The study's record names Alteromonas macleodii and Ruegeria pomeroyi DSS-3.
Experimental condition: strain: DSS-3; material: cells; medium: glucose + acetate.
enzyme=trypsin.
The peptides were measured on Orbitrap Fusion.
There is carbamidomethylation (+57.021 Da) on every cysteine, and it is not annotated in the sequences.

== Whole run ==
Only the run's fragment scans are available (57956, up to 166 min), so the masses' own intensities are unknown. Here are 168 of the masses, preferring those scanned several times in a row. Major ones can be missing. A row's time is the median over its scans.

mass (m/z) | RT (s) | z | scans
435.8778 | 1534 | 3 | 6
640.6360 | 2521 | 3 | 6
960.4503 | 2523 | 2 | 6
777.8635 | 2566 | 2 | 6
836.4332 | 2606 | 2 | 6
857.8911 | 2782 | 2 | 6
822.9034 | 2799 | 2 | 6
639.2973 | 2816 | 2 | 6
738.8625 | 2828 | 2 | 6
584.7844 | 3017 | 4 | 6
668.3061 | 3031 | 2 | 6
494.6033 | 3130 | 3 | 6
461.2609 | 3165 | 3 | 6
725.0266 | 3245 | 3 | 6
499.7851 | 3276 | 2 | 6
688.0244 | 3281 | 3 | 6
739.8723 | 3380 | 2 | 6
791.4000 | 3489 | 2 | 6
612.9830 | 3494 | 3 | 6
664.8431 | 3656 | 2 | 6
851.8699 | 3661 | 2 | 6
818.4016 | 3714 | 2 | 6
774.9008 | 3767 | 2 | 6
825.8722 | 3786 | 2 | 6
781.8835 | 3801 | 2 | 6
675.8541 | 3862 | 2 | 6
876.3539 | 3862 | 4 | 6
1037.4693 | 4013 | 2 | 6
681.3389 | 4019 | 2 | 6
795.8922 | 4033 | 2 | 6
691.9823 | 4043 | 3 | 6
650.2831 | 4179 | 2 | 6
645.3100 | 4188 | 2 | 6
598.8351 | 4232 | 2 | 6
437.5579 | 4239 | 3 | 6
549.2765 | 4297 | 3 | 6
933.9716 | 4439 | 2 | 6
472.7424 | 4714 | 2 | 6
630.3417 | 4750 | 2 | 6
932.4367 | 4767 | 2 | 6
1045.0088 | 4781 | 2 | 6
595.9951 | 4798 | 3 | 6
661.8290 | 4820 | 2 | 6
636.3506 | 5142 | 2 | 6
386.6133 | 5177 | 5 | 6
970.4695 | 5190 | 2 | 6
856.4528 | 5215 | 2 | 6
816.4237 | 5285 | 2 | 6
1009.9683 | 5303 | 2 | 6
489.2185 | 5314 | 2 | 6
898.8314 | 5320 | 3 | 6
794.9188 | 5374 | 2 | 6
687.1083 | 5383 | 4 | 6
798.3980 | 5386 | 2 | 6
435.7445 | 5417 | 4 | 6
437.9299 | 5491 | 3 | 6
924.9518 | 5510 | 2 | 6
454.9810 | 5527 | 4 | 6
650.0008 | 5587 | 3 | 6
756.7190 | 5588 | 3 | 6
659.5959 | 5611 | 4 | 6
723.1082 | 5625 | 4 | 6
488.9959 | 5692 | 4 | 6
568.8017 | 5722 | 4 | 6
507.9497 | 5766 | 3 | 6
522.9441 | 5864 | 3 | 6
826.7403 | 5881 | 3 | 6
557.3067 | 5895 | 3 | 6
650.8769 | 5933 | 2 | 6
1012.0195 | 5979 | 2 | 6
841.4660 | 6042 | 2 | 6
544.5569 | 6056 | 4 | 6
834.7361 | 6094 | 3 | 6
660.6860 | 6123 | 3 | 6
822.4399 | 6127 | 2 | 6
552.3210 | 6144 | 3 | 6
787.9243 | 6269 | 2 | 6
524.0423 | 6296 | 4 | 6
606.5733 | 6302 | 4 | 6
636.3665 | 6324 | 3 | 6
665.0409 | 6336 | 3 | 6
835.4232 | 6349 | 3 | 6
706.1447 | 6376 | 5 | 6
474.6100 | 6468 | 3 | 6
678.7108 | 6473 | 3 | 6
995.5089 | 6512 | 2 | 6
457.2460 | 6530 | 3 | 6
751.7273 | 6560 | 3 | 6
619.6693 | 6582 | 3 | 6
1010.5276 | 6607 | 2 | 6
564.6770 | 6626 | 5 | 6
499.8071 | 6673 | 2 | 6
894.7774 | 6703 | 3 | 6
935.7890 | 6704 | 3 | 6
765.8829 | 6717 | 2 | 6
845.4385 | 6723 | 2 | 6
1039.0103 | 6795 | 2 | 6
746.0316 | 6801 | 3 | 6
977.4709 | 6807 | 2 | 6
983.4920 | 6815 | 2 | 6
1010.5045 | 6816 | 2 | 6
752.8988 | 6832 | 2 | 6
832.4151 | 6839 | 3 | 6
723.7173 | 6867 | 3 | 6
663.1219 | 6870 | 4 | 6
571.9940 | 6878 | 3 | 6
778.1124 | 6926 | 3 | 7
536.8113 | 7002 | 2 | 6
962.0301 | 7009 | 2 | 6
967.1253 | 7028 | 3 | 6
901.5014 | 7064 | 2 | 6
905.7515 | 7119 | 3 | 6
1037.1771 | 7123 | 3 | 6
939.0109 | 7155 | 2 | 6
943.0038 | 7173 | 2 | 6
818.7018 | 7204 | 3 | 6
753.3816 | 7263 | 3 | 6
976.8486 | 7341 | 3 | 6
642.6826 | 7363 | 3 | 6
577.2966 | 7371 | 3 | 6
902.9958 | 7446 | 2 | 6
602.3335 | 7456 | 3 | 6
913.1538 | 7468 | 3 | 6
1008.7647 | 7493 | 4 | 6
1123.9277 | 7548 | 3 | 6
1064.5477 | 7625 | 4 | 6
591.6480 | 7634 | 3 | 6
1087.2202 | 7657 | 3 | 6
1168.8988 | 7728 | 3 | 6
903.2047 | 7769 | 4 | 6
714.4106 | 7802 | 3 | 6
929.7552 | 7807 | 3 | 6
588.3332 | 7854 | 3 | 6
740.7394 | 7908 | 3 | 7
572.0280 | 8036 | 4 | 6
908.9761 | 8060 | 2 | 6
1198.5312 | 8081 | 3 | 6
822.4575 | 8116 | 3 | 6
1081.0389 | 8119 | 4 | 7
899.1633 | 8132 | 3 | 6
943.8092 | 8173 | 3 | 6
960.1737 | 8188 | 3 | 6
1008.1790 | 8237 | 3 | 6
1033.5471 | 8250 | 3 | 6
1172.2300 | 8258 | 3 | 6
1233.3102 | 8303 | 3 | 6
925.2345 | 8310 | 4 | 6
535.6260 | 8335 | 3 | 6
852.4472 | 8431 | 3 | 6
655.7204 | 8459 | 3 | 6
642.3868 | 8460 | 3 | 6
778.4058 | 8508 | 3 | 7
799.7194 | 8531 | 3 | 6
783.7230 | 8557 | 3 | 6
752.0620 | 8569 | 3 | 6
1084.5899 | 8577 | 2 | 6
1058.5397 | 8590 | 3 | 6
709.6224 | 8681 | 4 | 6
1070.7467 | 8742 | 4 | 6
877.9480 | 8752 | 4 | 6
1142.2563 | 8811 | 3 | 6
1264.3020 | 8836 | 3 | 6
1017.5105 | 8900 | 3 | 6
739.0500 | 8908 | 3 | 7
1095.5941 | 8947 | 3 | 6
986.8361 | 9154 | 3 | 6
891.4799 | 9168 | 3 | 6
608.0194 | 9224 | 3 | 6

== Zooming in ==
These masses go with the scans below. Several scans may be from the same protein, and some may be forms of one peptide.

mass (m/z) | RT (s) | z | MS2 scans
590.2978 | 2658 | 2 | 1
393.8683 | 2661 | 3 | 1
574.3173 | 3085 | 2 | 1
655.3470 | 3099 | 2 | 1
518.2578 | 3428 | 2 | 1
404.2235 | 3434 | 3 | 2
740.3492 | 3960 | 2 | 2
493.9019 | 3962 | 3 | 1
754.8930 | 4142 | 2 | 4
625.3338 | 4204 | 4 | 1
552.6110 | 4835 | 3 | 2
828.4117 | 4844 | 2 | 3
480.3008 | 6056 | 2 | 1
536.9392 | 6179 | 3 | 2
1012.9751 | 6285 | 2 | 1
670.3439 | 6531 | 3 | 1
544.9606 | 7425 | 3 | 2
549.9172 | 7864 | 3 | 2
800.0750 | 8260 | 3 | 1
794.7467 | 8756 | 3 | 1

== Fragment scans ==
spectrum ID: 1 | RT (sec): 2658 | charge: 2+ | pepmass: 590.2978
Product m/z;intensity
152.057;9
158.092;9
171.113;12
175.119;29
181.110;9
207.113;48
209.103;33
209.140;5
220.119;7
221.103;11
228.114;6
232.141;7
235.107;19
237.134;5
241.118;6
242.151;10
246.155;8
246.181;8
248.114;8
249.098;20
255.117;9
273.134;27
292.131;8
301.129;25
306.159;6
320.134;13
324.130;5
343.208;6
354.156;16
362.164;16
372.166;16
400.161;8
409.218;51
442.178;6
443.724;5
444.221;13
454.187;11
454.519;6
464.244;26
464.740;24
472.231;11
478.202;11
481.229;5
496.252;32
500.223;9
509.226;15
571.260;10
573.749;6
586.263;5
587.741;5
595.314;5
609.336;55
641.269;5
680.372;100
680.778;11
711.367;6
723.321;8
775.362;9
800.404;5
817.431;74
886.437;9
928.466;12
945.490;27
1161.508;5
Interpreted peaks: 175.119 (y1); 246.155 (y2); 409.218 (y3); 496.252 (y4); 609.336 (y5); 680.372 (y6); 817.431 (y7); 945.490 (y8); 235.107 (b2); 500.223 (b4); 571.260 (b5); 158.092 (y1-NH3); 800.404 (y7-NH3); 928.466 (y8-NH3); 464.244 (y8-H2O++); 464.740 (y8-NH3++); 207.113 (a2); 472.231 (a4); 181.110 (int. HA-CO); 209.103 (int. HA); 292.131 (int. YQ)
Assignment: AYQHALSYAR (prob. 99%)
Source protein: 3-methylmercaptopropionyl-CoA dehydrogenase (dmdC, Q5LLW7)

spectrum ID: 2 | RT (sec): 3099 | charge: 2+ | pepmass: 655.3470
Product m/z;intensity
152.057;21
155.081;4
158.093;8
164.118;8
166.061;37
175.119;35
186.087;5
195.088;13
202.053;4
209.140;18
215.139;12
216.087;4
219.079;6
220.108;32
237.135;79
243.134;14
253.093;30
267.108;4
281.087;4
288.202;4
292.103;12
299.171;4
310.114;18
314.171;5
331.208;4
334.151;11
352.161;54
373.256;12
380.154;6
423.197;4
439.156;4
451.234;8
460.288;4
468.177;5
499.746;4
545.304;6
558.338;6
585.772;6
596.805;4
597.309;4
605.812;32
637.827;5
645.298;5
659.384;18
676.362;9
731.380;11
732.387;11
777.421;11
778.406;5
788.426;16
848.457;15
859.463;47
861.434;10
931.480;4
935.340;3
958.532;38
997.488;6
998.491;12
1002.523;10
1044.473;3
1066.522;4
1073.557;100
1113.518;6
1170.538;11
Interpreted peaks: 175.119 (y1); 288.202 (y2); 558.338 (y5); 659.384 (y6); 788.426 (y7); 859.463 (y8); 958.532 (y9); 1073.557 (y10); 605.812 (y11++); 237.135 (b2); 352.161 (b3); 451.234 (b4); 158.093 (y1-NH3); 596.805 (y11-H2O++); 334.151 (b3-H2O); 209.140 (a2); 253.093 (int. HD); 423.197 (int. HDVA); 597.309 (y11-H2O++ isotope)
Assignment: VHDVAETAQALR (prob. 99%)
Source protein: Dihydropteroate synthase (folP, A0A850LLY5)
Looks chimeric with: HGDHEWGDVVR/2 at m/z 653.80, with 195.088 (b2); 310.114 (b3); 373.256 (y3); 545.304 (y5); 731.380 (y6); 997.488 (y8)

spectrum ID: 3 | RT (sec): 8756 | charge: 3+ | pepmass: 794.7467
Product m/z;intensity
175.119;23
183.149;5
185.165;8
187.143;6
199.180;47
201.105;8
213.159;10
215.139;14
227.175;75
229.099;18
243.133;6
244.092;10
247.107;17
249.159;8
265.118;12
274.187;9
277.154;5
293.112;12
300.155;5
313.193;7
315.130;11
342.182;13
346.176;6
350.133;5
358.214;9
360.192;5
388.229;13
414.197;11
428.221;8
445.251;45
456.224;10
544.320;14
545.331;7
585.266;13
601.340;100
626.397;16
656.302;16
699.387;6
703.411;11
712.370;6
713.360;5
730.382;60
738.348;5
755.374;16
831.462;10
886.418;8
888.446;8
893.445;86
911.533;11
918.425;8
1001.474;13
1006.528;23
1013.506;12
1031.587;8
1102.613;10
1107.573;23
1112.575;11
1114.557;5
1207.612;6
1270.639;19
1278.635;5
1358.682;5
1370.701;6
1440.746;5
Interpreted peaks: 175.119 (y1); 274.187 (y2); 388.229 (y3); 445.251 (y4); 544.320 (y5); 601.340 (y6); 730.382 (y7); 893.445 (y8); 1006.528 (y9); 1107.573 (y10); 1270.639 (y11); 1440.746 (y13); 227.175 (b2); 358.214 (b3); 699.387 (b6); 1013.506 (b9); 1112.575 (b10); 428.221 (y4-NH3); 712.370 (y7-H2O); 713.360 (y7-NH3); 1358.682 (b12-H2O); 199.180 (a2); 187.143 (int. TL-CO); 201.105 (int. MP-CO); 215.139 (int. TL); 229.099 (int. MP); 244.092 (int. NE); 247.107 (int. YT-H2O); 249.159 (int. LY-CO); 265.118 (int. YT); 277.154 (int. LY); 293.112 (int. YE); 315.130 (int. NEA); 342.182 (int. LMP); 350.133 (int. YEG); 456.224 (int. PMIN); 585.266 (int. PMINE); 656.302 (int. PMINEA)
Assignment: ILMPMINEAVYTLYEGVGNVR (prob. 99%)
Source protein: 3-hydroxybutyryl-CoA dehydrogenase (bhbD, Q5LVI4)
Looks chimeric with: IEGNEQFAADVAHEIKNPLASLQSAVGTLR/4 at m/z 795.41, with 243.133 (b2); 300.155 (b3); 414.197 (b4); 703.411 (y7); 831.462 (y8); 1031.587 (y10); 1102.613 (y11)

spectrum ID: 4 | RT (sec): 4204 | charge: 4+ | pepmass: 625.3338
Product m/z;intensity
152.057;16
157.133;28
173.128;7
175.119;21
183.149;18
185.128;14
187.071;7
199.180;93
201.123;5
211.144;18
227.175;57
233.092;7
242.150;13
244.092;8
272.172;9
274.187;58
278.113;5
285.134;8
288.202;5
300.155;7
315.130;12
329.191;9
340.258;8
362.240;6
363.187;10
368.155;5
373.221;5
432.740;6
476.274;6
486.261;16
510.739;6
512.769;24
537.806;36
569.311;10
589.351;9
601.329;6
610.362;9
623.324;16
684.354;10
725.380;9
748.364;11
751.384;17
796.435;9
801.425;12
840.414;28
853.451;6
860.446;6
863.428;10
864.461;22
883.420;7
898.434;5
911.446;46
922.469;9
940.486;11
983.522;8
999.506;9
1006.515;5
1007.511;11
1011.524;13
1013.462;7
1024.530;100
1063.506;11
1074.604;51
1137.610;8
Interpreted peaks: 175.119 (y1); 274.187 (y2); 486.261 (y4); 623.324 (y5); 751.384 (y6); 864.461 (y7); 432.740 (y7++); 1074.604 (y9); 537.806 (y9++); 1007.511 (y19++); 242.150 (b2); 796.435 (b7); 853.451 (b8); 940.486 (b9); 1011.524 (b10); 922.469 (b9-H2O); 983.522 (a10); 315.130 (int. AQD)
Assignment: IQSRPVDGSAQDAVPIIQHPDVR (prob. 99%)
Source protein: 3-methylmercaptopropionyl-CoA dehydrogenase (dmdC, Q5LLW7)

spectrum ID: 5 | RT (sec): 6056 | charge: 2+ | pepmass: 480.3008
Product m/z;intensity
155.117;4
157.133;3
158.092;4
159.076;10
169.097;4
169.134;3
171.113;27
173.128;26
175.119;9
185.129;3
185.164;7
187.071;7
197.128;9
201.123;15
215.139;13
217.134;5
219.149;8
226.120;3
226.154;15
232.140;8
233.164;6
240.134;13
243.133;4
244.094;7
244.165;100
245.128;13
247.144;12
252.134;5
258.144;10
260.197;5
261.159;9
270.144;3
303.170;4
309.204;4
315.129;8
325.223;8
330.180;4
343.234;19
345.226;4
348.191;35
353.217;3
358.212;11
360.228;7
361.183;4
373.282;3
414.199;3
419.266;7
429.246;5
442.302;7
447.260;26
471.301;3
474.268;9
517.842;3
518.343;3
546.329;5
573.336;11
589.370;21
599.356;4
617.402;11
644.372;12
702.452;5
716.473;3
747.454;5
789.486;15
Interpreted peaks: 244.165 (y2); 343.234 (y3); 442.302 (y4); 589.370 (y5); 702.452 (y6); 789.486 (y7); 171.113 (b2); 258.144 (b3); 226.154 (y2-H2O); 325.223 (y3-H2O); 240.134 (b3-H2O); 353.217 (b4-H2O); 599.356 (b6-H2O); 330.180 (int. SLF-H2O); 348.191 (int. SLF); 360.228 (int. LFV); 447.260 (int. SLFV)
Assignment: GLSLFVVPK (prob. 98%)
Source protein: 3-methylmercaptopropionyl-CoA dehydrogenase (dmdC, Q5LLW7)

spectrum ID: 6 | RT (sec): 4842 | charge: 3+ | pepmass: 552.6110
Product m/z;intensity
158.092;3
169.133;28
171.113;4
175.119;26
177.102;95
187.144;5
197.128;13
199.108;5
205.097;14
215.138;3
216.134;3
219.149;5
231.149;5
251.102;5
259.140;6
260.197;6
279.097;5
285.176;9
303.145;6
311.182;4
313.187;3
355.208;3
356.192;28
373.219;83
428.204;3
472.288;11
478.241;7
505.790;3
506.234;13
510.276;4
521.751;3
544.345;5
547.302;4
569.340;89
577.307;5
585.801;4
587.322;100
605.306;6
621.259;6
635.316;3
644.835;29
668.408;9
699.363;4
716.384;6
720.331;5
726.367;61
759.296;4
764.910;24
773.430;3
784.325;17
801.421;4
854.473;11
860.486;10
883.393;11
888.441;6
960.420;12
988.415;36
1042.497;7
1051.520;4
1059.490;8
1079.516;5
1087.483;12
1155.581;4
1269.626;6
Interpreted peaks: 175.119 (y1); 373.219 (y3); 472.288 (y4); 569.340 (y5); 285.176 (y5++); 668.408 (y6); 854.473 (y8); 505.790 (y9++); 587.322 (y10++); 644.835 (y11++); 726.367 (y12++); 205.097 (b2); 988.415 (b8); 1087.483 (b9); 158.092 (y1-NH3); 259.140 (y2-NH3); 355.208 (y3-H2O); 356.192 (y3-NH3); 177.102 (a2); 960.420 (a8); 1059.490 (a9); 169.133 (int. VP-CO); 171.113 (int. PT-CO); 197.128 (int. VP); 199.108 (int. PT); 251.102 (int. YD-CO); 279.097 (int. YD); 506.234 (int. YRGE)
Assignment: GFYDYRGEVPVPTR (prob. 99%)
Source protein: 3-hydroxybutyryl-CoA dehydrogenase (bhbD, Q5LVI4)

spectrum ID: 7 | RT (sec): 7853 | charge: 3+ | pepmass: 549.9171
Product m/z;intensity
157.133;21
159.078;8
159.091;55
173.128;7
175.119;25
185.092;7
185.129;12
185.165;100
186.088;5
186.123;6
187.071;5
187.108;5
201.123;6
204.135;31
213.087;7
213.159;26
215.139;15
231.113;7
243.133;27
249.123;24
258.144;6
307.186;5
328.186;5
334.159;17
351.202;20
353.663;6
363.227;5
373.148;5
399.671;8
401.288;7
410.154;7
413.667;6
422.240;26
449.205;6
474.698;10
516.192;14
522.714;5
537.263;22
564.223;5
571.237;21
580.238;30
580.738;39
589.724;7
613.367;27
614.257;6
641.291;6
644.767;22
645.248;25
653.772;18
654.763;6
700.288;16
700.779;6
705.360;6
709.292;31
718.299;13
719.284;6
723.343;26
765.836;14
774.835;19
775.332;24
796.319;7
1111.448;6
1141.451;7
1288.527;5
Interpreted peaks: none made
Assignment: no peptide assigned

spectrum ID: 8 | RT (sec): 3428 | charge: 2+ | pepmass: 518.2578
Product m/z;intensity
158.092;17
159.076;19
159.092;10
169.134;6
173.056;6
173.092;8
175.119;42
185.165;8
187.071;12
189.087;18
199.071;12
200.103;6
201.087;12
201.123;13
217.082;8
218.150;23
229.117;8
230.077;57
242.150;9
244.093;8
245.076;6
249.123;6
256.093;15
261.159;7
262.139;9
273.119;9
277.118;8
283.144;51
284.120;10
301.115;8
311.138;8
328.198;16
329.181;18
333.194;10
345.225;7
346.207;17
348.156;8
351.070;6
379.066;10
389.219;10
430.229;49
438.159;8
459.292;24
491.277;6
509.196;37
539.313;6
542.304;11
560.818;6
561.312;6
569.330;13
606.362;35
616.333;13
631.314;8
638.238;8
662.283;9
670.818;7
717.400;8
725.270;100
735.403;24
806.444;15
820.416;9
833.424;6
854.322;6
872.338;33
Interpreted peaks: 218.150 (y2); 346.207 (y3); 459.292 (y4); 606.362 (y5); 735.403 (y6); 806.444 (y7); 230.077 (b3); 301.115 (b4); 201.123 (y2-NH3); 328.198 (y3-H2O); 329.181 (y3-NH3); 717.400 (y6-H2O); 273.119 (a4); 244.093 (int. GDA); 348.156 (int. AEF); 389.219 (int. FLQ)
Assignment: GGDAEFLQAK (prob. 99%)
Source protein: 3-methylmercaptopropionyl-CoA dehydrogenase (dmdC, Q5LLW7)

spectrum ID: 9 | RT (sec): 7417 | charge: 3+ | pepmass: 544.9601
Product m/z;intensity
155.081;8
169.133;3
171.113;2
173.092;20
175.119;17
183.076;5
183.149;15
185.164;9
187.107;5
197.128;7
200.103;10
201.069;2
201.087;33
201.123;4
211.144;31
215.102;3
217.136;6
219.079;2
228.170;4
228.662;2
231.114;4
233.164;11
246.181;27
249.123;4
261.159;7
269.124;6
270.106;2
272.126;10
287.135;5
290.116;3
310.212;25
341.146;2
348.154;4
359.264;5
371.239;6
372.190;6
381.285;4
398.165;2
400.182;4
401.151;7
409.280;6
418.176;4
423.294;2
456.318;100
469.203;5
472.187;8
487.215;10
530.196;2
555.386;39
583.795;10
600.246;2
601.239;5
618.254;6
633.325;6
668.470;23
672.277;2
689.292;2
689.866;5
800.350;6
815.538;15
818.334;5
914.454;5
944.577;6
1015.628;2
Interpreted peaks: 246.181 (y2); 359.264 (y3); 456.318 (y4); 228.662 (y4++); 555.386 (y5); 668.470 (y6); 815.538 (y7); 944.577 (y8); 201.087 (b2); 272.126 (b3); 400.182 (b4); 487.215 (b5); 618.254 (b6); 689.292 (b7); 818.334 (b8); 228.170 (y2-H2O); 183.076 (b2-H2O); 469.203 (b5-H2O); 600.246 (b6-H2O); 173.092 (a2); 372.190 (a4); 169.133 (int. VP-CO); 183.149 (int. PL-CO); 197.128 (int. VP); 200.103 (int. AQ); 201.069 (int. SM-H2O); 211.144 (int. PL); 219.079 (int. SM); 233.164 (int. FL-CO); 261.159 (int. FL); 269.124 (int. AQS-H2O); 287.135 (int. AQS); 290.116 (int. SMA); 310.212 (int. LVP); 348.154 (int. AEF); 409.280 (int. VPLV); 418.176 (int. AQSM); 423.294 (int. LVPL)
Assignment: AEAQSMAEFLVPLVK (prob. 99%)
Source protein: 3-methylmercaptopropionyl-CoA dehydrogenase (dmdC, Q5LLW7)

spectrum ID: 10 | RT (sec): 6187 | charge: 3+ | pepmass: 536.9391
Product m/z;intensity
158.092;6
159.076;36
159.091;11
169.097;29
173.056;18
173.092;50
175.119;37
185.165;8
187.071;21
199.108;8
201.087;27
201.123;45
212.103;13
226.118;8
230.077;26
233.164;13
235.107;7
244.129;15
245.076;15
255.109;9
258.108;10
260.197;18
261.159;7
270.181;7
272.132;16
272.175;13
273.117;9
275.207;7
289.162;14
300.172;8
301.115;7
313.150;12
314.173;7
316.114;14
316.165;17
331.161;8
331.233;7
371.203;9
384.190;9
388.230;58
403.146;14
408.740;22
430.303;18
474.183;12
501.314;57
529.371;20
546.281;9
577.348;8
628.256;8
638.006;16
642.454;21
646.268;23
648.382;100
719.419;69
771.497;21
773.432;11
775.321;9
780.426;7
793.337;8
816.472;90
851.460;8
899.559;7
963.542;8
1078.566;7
Interpreted peaks: 175.119 (y1); 289.162 (y2); 388.230 (y3); 501.314 (y4); 648.382 (y5); 719.419 (y6); 816.472 (y7); 408.740 (y7++); 963.542 (y8); 1078.566 (y9); 173.092 (b2); 244.129 (b3); 331.161 (b4); 646.268 (b7); 793.337 (b8); 158.092 (y1-NH3); 272.132 (y2-NH3); 371.203 (y3-NH3); 226.118 (b3-H2O); 313.150 (b4-H2O); 384.190 (b5-H2O); 628.256 (b7-H2O); 775.321 (b8-H2O); 159.076 (int. AS); 169.097 (int. PA); 201.087 (int. AE); 233.164 (int. FI-CO); 245.076 (int. ED); 261.159 (int. FI); 316.114 (int. AED); 316.165 (int. FPA); 403.146 (int. SAED)
Assignment: TAASAEDFPAFIVNR (prob. 99%)
Source protein: 3-hydroxybutyryl-CoA dehydrogenase (bhbD, Q5LVI4)

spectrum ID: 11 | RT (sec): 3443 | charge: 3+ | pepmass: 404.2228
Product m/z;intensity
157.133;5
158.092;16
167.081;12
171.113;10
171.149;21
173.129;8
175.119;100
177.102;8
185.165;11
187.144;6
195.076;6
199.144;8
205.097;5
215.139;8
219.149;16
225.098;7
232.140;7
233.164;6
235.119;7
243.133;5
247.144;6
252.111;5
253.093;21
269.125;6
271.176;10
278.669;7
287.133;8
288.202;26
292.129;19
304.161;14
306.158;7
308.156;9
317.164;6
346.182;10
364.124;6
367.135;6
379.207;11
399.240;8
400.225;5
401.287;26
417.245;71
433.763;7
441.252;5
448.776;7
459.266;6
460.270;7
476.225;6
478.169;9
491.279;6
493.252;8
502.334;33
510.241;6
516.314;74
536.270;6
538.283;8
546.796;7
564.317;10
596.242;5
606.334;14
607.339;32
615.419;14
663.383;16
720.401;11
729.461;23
Interpreted peaks: 175.119 (y1); 288.202 (y2); 401.287 (y3); 502.334 (y4); 615.419 (y5); 729.461 (y6); 433.763 (y7++); 491.279 (y8++); 596.242 (b5); 158.092 (y1-NH3); 271.176 (y2-NH3); 546.796 (y9-NH3++); 367.135 (int. DHN)
Assignment: TQDHNLTLLR (prob. 99%)
Source protein: Dihydropteroate synthase (folP, A0A850LLY5)

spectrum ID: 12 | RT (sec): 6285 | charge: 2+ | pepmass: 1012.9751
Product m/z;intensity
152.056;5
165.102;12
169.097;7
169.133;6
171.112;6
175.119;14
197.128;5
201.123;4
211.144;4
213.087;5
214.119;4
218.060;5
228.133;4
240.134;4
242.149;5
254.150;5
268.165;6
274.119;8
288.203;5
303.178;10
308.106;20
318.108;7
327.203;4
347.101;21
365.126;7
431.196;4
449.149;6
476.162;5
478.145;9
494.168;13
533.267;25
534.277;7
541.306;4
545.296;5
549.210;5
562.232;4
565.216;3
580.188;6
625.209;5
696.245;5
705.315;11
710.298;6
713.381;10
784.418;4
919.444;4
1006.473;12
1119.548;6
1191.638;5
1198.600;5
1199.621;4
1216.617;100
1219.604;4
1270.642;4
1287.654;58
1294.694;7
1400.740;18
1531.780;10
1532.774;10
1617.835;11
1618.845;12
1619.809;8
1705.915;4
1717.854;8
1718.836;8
Interpreted peaks: 175.119 (y1); 303.178 (y3); 533.267 (y5); 705.315 (y7); 919.444 (y9); 1006.473 (y10); 1119.548 (y11); 1216.617 (y12); 1287.654 (y13); 1400.740 (y14); 1531.780 (y15); 1717.854 (y17); 308.106 (b2); 365.126 (b3); 494.168 (b4); 625.209 (b5); 1198.600 (y12-H2O); 1270.642 (y13-NH3); 476.162 (b4-H2O); 169.097 (int. AP); 171.112 (int. IG); 201.123 (int. LS); 211.144 (int. PL); 218.060 (int. CG); 347.101 (int. CGE); 431.196 (int. GEMI); 478.145 (int. CGEM); 1532.774 (y15 isotope)
Assignment: FCGEMIAPLSTIGDTEGAR (prob. 99%)
Source protein: 3-methylmercaptopropionyl-CoA dehydrogenase (dmdC, Q5LLW7)

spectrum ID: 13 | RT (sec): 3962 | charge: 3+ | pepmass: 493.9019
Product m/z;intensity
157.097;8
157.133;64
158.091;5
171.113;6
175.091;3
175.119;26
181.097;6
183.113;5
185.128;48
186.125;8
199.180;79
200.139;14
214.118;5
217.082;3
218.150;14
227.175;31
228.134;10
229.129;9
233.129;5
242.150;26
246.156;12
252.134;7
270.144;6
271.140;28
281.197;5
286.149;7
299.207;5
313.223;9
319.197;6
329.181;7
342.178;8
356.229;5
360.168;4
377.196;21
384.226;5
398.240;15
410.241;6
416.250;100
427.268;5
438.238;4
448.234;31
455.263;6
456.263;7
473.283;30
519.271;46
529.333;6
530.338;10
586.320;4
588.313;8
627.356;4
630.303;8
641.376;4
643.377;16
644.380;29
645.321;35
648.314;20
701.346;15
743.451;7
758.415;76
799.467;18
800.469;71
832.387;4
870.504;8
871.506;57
Interpreted peaks: 175.119 (y1); 246.156 (y2); 377.196 (y3); 448.234 (y4); 519.271 (y5); 648.314 (y6); 186.125 (b2); 299.207 (b3); 586.320 (b6); 701.346 (b7); 832.387 (b8); 158.091 (y1-NH3); 229.129 (y2-NH3); 360.168 (y3-NH3); 630.303 (y6-H2O); 281.197 (b3-H2O)
Assignment: GKISEADMEAAMAR (prob. 99%)
Source protein: 3-hydroxybutyryl-CoA dehydrogenase (bhbD, Q5LVI4)

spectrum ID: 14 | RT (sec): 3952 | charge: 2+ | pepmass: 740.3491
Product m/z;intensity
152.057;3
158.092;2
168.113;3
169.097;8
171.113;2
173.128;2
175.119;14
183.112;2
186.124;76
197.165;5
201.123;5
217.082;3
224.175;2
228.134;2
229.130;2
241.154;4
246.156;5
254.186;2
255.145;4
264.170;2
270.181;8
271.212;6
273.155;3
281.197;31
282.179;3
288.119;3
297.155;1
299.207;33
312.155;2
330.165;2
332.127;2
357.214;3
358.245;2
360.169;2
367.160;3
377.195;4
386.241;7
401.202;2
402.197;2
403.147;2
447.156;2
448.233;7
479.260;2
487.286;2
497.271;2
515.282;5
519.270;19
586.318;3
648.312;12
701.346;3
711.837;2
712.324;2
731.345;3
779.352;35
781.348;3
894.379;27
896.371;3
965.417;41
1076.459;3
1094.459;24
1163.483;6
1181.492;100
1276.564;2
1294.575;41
Same neutral mass as scan 13, at another charge and at about the same time. Shared peaks include scan 13's b6, b7, y1, y2, y3, y4, y5 and y6.
Interpreted peaks: 175.119 (y1); 246.156 (y2); 377.195 (y3); 448.233 (y4); 519.270 (y5); 648.312 (y6); 779.352 (y7); 894.379 (y8); 965.417 (y9); 1094.459 (y10); 1181.492 (y11); 1294.575 (y12); 711.837 (y13++); 186.124 (b2); 299.207 (b3); 386.241 (b4); 515.282 (b5); 586.318 (b6); 701.346 (b7); 158.092 (y1-NH3); 229.130 (y2-NH3); 360.169 (y3-NH3); 1163.483 (y11-H2O); 1276.564 (y12-H2O); 168.113 (b2-H2O); 169.097 (b2-NH3); 281.197 (b3-H2O); 282.179 (b3-NH3); 497.271 (b5-H2O); 271.212 (a3); 358.245 (a4); 487.286 (a5); 731.345 (precursor-H2O++); 173.128 (int. IS-CO); 183.112 (int. IS-H2O); 201.123 (int. IS); 217.082 (int. SE); 288.119 (int. SEA); 312.155 (int. ISE-H2O); 330.165 (int. ISE); 332.127 (int. MEA); 401.202 (int. ISEA); 403.147 (int. SEAD); 447.156 (int. EADM)
Assignment: GKISEADMEAAMAR (prob. 99%)
Source protein: 3-hydroxybutyryl-CoA dehydrogenase (bhbD, Q5LVI4)

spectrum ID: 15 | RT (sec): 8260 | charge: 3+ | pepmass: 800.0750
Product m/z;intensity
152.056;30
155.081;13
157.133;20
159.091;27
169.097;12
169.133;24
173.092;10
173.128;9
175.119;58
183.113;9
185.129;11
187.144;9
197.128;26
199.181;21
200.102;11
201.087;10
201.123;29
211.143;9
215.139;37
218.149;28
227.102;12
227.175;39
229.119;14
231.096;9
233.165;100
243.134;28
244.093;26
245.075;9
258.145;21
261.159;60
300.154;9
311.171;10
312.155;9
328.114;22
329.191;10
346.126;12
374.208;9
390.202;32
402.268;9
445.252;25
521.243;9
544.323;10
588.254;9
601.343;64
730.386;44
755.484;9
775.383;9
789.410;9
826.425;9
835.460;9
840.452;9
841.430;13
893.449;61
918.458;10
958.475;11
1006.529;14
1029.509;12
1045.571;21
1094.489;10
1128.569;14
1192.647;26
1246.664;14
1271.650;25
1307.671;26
Compared with scan 3, this peptide measures about 15.98 Da heavier. Shared peaks include that scan's b2, y1, y4, y5, y6, y7, y8 and y9. Shifted by that mass: that scan's b3 to 374.208, b9 to 1029.509, b10 to 1128.569.
Interpreted peaks: 175.119 (y1); 445.252 (y4); 544.323 (y5); 601.343 (y6); 730.386 (y7); 893.449 (y8); 1006.529 (y9); 227.175 (b2); 374.208 (b3); 958.475 (b8); 1029.509 (b9); 1128.569 (b10); 199.181 (a2); 300.154 (int. EAV)
Assignment: ILM[Oxidation]PMINEAVYTLYEGVGNVR (prob. 75%); else ILMPM[Oxidation]INEAVYTLYEGVGNVR (prob. 25%)
Source protein: 3-hydroxybutyryl-CoA dehydrogenase (bhbD, Q5LVI4)

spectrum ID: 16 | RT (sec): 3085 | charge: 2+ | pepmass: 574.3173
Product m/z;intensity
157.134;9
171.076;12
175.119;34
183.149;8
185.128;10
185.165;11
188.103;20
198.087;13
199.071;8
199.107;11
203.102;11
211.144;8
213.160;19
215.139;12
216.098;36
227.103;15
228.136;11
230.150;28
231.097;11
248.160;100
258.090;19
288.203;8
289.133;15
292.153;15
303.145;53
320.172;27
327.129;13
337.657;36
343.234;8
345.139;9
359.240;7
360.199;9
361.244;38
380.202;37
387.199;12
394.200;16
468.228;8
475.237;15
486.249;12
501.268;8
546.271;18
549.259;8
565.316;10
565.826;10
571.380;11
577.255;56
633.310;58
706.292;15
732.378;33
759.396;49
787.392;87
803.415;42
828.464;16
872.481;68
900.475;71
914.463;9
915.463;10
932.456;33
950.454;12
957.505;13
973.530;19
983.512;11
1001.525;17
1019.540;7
Interpreted peaks: 248.160 (y2); 361.244 (y3); 571.380 (y5); 828.464 (y7); 320.172 (b2); 577.255 (b4); 289.133 (b4++); 337.657 (b5++); 787.392 (b6); 394.200 (b6++); 900.475 (b7); 1001.525 (b8); 501.268 (b8++); 230.150 (y2-H2O); 343.234 (y3-H2O); 303.145 (b2-NH3); 983.512 (b8-H2O); 549.259 (a4); 759.396 (a6); 872.481 (a7); 973.530 (a8); 565.316 (precursor-H2O++); 183.149 (int. PL-CO); 211.144 (int. PL); 215.139 (int. LT); 258.090 (int. PC); 468.228 (int. PCPL)
Assignment: YRPCPLLTK (prob. 99%)
Source protein: 3-hydroxybutyryl-CoA dehydrogenase (bhbD, Q5LVI4)
Looks chimeric with: NTEAVSAWNR/2 at m/z 574.28, with 175.119 (y1); 216.098 (b2); 345.139 (b3); 633.310 (y5); 732.378 (y6); 803.415 (y7); 932.456 (y8)

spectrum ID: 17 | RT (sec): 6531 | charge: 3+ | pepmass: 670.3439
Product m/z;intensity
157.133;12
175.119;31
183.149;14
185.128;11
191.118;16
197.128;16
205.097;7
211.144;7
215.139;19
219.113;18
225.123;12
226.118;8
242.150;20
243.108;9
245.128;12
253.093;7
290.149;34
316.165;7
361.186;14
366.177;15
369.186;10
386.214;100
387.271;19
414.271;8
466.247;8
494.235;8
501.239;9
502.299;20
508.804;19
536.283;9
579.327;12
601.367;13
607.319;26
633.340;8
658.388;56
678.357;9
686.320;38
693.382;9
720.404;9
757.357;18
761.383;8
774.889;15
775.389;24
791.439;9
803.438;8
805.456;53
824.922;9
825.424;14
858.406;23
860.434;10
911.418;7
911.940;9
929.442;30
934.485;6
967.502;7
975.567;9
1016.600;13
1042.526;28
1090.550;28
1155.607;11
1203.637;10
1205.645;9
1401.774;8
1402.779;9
Interpreted peaks: 175.119 (y1); 386.214 (y3); 501.239 (y4); 686.320 (y6); 757.357 (y7); 858.406 (y8); 929.442 (y9); 1042.526 (y10); 1155.607 (y11); 824.922 (y16++); 860.434 (y17++); 290.149 (b3); 361.186 (b4); 967.502 (b10); 369.186 (y3-NH3); 366.177 (int. LDH); 825.424 (y16++ isotope)
Assignment: AAFAAGLDHLLATAGQDPNR (prob. 99%)
Source protein: 3-methylmercaptopropionyl-CoA dehydrogenase (dmdC, Q5LLW7)
Looks chimeric with: LQVEHPVTEGIFGVDLVR/3 at m/z 670.03, with 242.150 (b2); 387.271 (y3); 502.299 (y4); 601.367 (y5); 607.319 (b5); 658.388 (y6); 803.438 (b7); 805.456 (y7); 975.567 (y9); 1090.550 (b10); 1203.637 (b11); 1205.645 (y11); 1401.774 (y13)

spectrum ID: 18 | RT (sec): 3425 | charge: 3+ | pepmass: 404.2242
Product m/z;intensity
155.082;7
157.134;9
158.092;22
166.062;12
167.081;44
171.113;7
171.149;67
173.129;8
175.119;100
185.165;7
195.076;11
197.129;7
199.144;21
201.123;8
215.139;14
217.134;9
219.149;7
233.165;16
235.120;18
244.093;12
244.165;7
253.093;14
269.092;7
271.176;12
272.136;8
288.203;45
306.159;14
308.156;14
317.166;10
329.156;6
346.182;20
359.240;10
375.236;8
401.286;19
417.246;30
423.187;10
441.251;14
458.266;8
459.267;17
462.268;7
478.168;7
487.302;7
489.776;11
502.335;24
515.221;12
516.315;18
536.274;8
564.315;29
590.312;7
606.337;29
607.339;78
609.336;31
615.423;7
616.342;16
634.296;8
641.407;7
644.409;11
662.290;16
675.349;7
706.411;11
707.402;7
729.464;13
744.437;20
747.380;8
The same precursor as scan 11 and at about the same time. Shared peaks include scan 11's y1, y2, y3, y4, y5 and y6.
Interpreted peaks: 175.119 (y1); 288.203 (y2); 401.286 (y3); 502.335 (y4); 615.423 (y5); 729.464 (y6); 158.092 (y1-NH3); 271.176 (y2-NH3)
Assignment: TQDHNLTLLR (prob. 99%)
Source protein: Dihydropteroate synthase (folP, A0A850LLY5)

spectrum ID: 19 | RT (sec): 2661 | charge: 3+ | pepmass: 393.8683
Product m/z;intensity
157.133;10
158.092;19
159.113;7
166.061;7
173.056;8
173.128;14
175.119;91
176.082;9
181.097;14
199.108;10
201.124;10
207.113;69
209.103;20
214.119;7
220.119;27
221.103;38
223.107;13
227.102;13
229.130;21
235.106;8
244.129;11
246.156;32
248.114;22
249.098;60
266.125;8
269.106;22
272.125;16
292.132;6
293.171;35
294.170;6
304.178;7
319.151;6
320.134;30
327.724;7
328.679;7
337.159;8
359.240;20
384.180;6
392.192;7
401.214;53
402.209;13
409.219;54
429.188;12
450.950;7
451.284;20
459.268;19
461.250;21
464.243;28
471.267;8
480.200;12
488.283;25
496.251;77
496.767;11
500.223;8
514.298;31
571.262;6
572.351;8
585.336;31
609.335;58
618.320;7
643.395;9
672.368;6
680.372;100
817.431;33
Same neutral mass as scan 1, at another charge and at about the same time. Recurring here: that scan's b5, y1, y2, y3, y4, y5, y6 and y7.
Interpreted peaks: 175.119 (y1); 246.156 (y2); 409.219 (y3); 496.251 (y4); 609.335 (y5); 680.372 (y6); 817.431 (y7); 235.106 (b2); 500.223 (b4); 571.262 (b5); 158.092 (y1-NH3); 229.130 (y2-NH3); 392.192 (y3-NH3); 464.243 (y8-H2O++); 207.113 (a2); 173.128 (int. LS-CO); 201.124 (int. LS); 209.103 (int. HA); 266.125 (int. QH); 337.159 (int. QHA); 429.188 (int. YQH)
Assignment: AYQHALSYAR (prob. 99%)
Source protein: 3-methylmercaptopropionyl-CoA dehydrogenase (dmdC, Q5LLW7)

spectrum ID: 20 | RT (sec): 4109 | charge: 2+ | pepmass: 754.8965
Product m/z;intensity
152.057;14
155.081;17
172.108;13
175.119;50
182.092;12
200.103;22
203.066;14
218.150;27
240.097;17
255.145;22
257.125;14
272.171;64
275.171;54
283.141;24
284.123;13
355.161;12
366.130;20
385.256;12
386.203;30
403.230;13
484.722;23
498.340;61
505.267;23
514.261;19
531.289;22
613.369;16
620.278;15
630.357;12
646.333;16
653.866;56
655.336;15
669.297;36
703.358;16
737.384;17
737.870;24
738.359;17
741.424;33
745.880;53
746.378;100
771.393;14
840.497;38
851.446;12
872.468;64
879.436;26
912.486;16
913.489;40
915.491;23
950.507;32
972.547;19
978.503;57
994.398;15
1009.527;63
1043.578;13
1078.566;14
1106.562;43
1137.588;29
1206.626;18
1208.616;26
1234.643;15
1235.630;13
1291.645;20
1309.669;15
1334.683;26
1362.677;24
Interpreted peaks: 218.150 (y2); 275.171 (y3); 403.230 (y4); 531.289 (y5); 630.357 (y6); 840.497 (y8); 653.866 (y11++); 203.066 (b2); 366.130 (b3); 669.297 (b5); 879.436 (b7); 978.503 (b8); 1106.562 (b9); 1291.645 (b11); 1362.677 (b12); 386.203 (y4-NH3); 514.261 (y5-NH3); 851.446 (a7); 950.507 (a8); 1078.566 (a9); 1334.683 (a12); 746.378 (precursor-NH3++); 257.125 (int. QQ)
Assignment: SDYFRPLVQQGAK (prob. 99%)
Source protein: Dihydropteroate synthase (folP, A0A850LLY5)

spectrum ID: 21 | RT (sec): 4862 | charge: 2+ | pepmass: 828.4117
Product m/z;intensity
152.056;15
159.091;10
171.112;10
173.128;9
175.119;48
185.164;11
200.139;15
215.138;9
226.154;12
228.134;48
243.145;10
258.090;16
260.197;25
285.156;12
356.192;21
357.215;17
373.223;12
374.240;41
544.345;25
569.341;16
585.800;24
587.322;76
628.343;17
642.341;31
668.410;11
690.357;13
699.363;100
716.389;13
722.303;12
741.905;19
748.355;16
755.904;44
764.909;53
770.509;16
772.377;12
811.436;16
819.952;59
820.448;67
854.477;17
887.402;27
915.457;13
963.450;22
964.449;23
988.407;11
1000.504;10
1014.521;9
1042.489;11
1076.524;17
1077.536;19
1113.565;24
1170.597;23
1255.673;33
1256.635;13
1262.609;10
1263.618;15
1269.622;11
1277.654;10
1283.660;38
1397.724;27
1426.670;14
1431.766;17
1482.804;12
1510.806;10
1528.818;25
Same neutral mass as scan 6, in a different charge state and at about the same time. The peaks in common include scan 6's b8, y1, y3, y5, y6, y8 and y10++.
Interpreted peaks: 175.119 (y1); 373.223 (y3); 569.341 (y5); 668.410 (y6); 854.477 (y8); 587.322 (y10++); 988.407 (b8); 356.192 (y3-NH3)
Assignment: GFYDYRGEVPVPTR (prob. 90%)
Source protein: 3-hydroxybutyryl-CoA dehydrogenase (bhbD, Q5LVI4)
Looks chimeric with: KPGMSRDDLLGINLK/2 at m/z 828.96, with 226.154 (b2); 260.197 (y2); 374.240 (y3); 544.345 (y5); 770.509 (y7); 772.377 (b7); 887.402 (b8); 1170.597 (b11); 1397.724 (b13); 1431.766 (y13); 1510.806 (b14); 1528.818 (y14)

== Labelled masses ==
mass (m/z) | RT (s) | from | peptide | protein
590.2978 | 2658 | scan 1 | AYQHALSYAR | dmdC
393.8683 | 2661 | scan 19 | AYQHALSYAR | dmdC
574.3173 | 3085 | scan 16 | YRPCPLLTK | bhbD
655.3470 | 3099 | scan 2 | VHDVAETAQALR | folP
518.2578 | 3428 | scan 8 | GGDAEFLQAK | dmdC
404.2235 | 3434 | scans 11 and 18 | TQDHNLTLLR | folP
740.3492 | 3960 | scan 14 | GKISEADMEAAMAR | bhbD
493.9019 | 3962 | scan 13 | GKISEADMEAAMAR | bhbD
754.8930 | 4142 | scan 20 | SDYFRPLVQQGAK | folP
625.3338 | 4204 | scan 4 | IQSRPVDGSAQDAVPIIQHPDVR | dmdC
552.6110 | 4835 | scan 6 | GFYDYRGEVPVPTR | bhbD
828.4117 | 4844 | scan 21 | GFYDYRGEVPVPTR | bhbD
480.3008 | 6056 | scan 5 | GLSLFVVPK | dmdC
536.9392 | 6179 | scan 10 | TAASAEDFPAFIVNR | bhbD
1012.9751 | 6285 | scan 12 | FCGEMIAPLSTIGDTEGAR | dmdC
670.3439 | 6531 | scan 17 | AAFAAGLDHLLATAGQDPNR | dmdC
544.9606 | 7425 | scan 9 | AEAQSMAEFLVPLVK | dmdC
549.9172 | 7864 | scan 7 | not assigned | -
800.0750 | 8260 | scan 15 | ILM[Oxidation]PMINEAVYTLYEGVGNVR (site uncertain) | bhbD
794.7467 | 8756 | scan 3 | ILMPMINEAVYTLYEGVGNVR | bhbD

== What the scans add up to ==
- Scans 1, 4, 5, 8, 9, 12, 17 and 19: 7 peptides of 3-methylmercaptopropionyl-CoA dehydrogenase (dmdC, Q5LLW7). These scans cover residues 47-65, 224-232, 308-317, 320-342, 378-392, 491-510 and 545-554 of its 588 residues.
- Scans 2, 11, 18 and 20: 3 peptides of Dihydropteroate synthase (folP, A0A850LLY5). These scans cover residues 2-14, 251-260 and 315-326 of its 332 residues.
- Scans 3, 6, 10, 13, 14, 15, 16 and 21: 5 peptides of 3-hydroxybutyryl-CoA dehydrogenase (bhbD, Q5LVI4). These scans cover residues 57-70, 177-212, 256-264 and 278-291 of its 291 residues.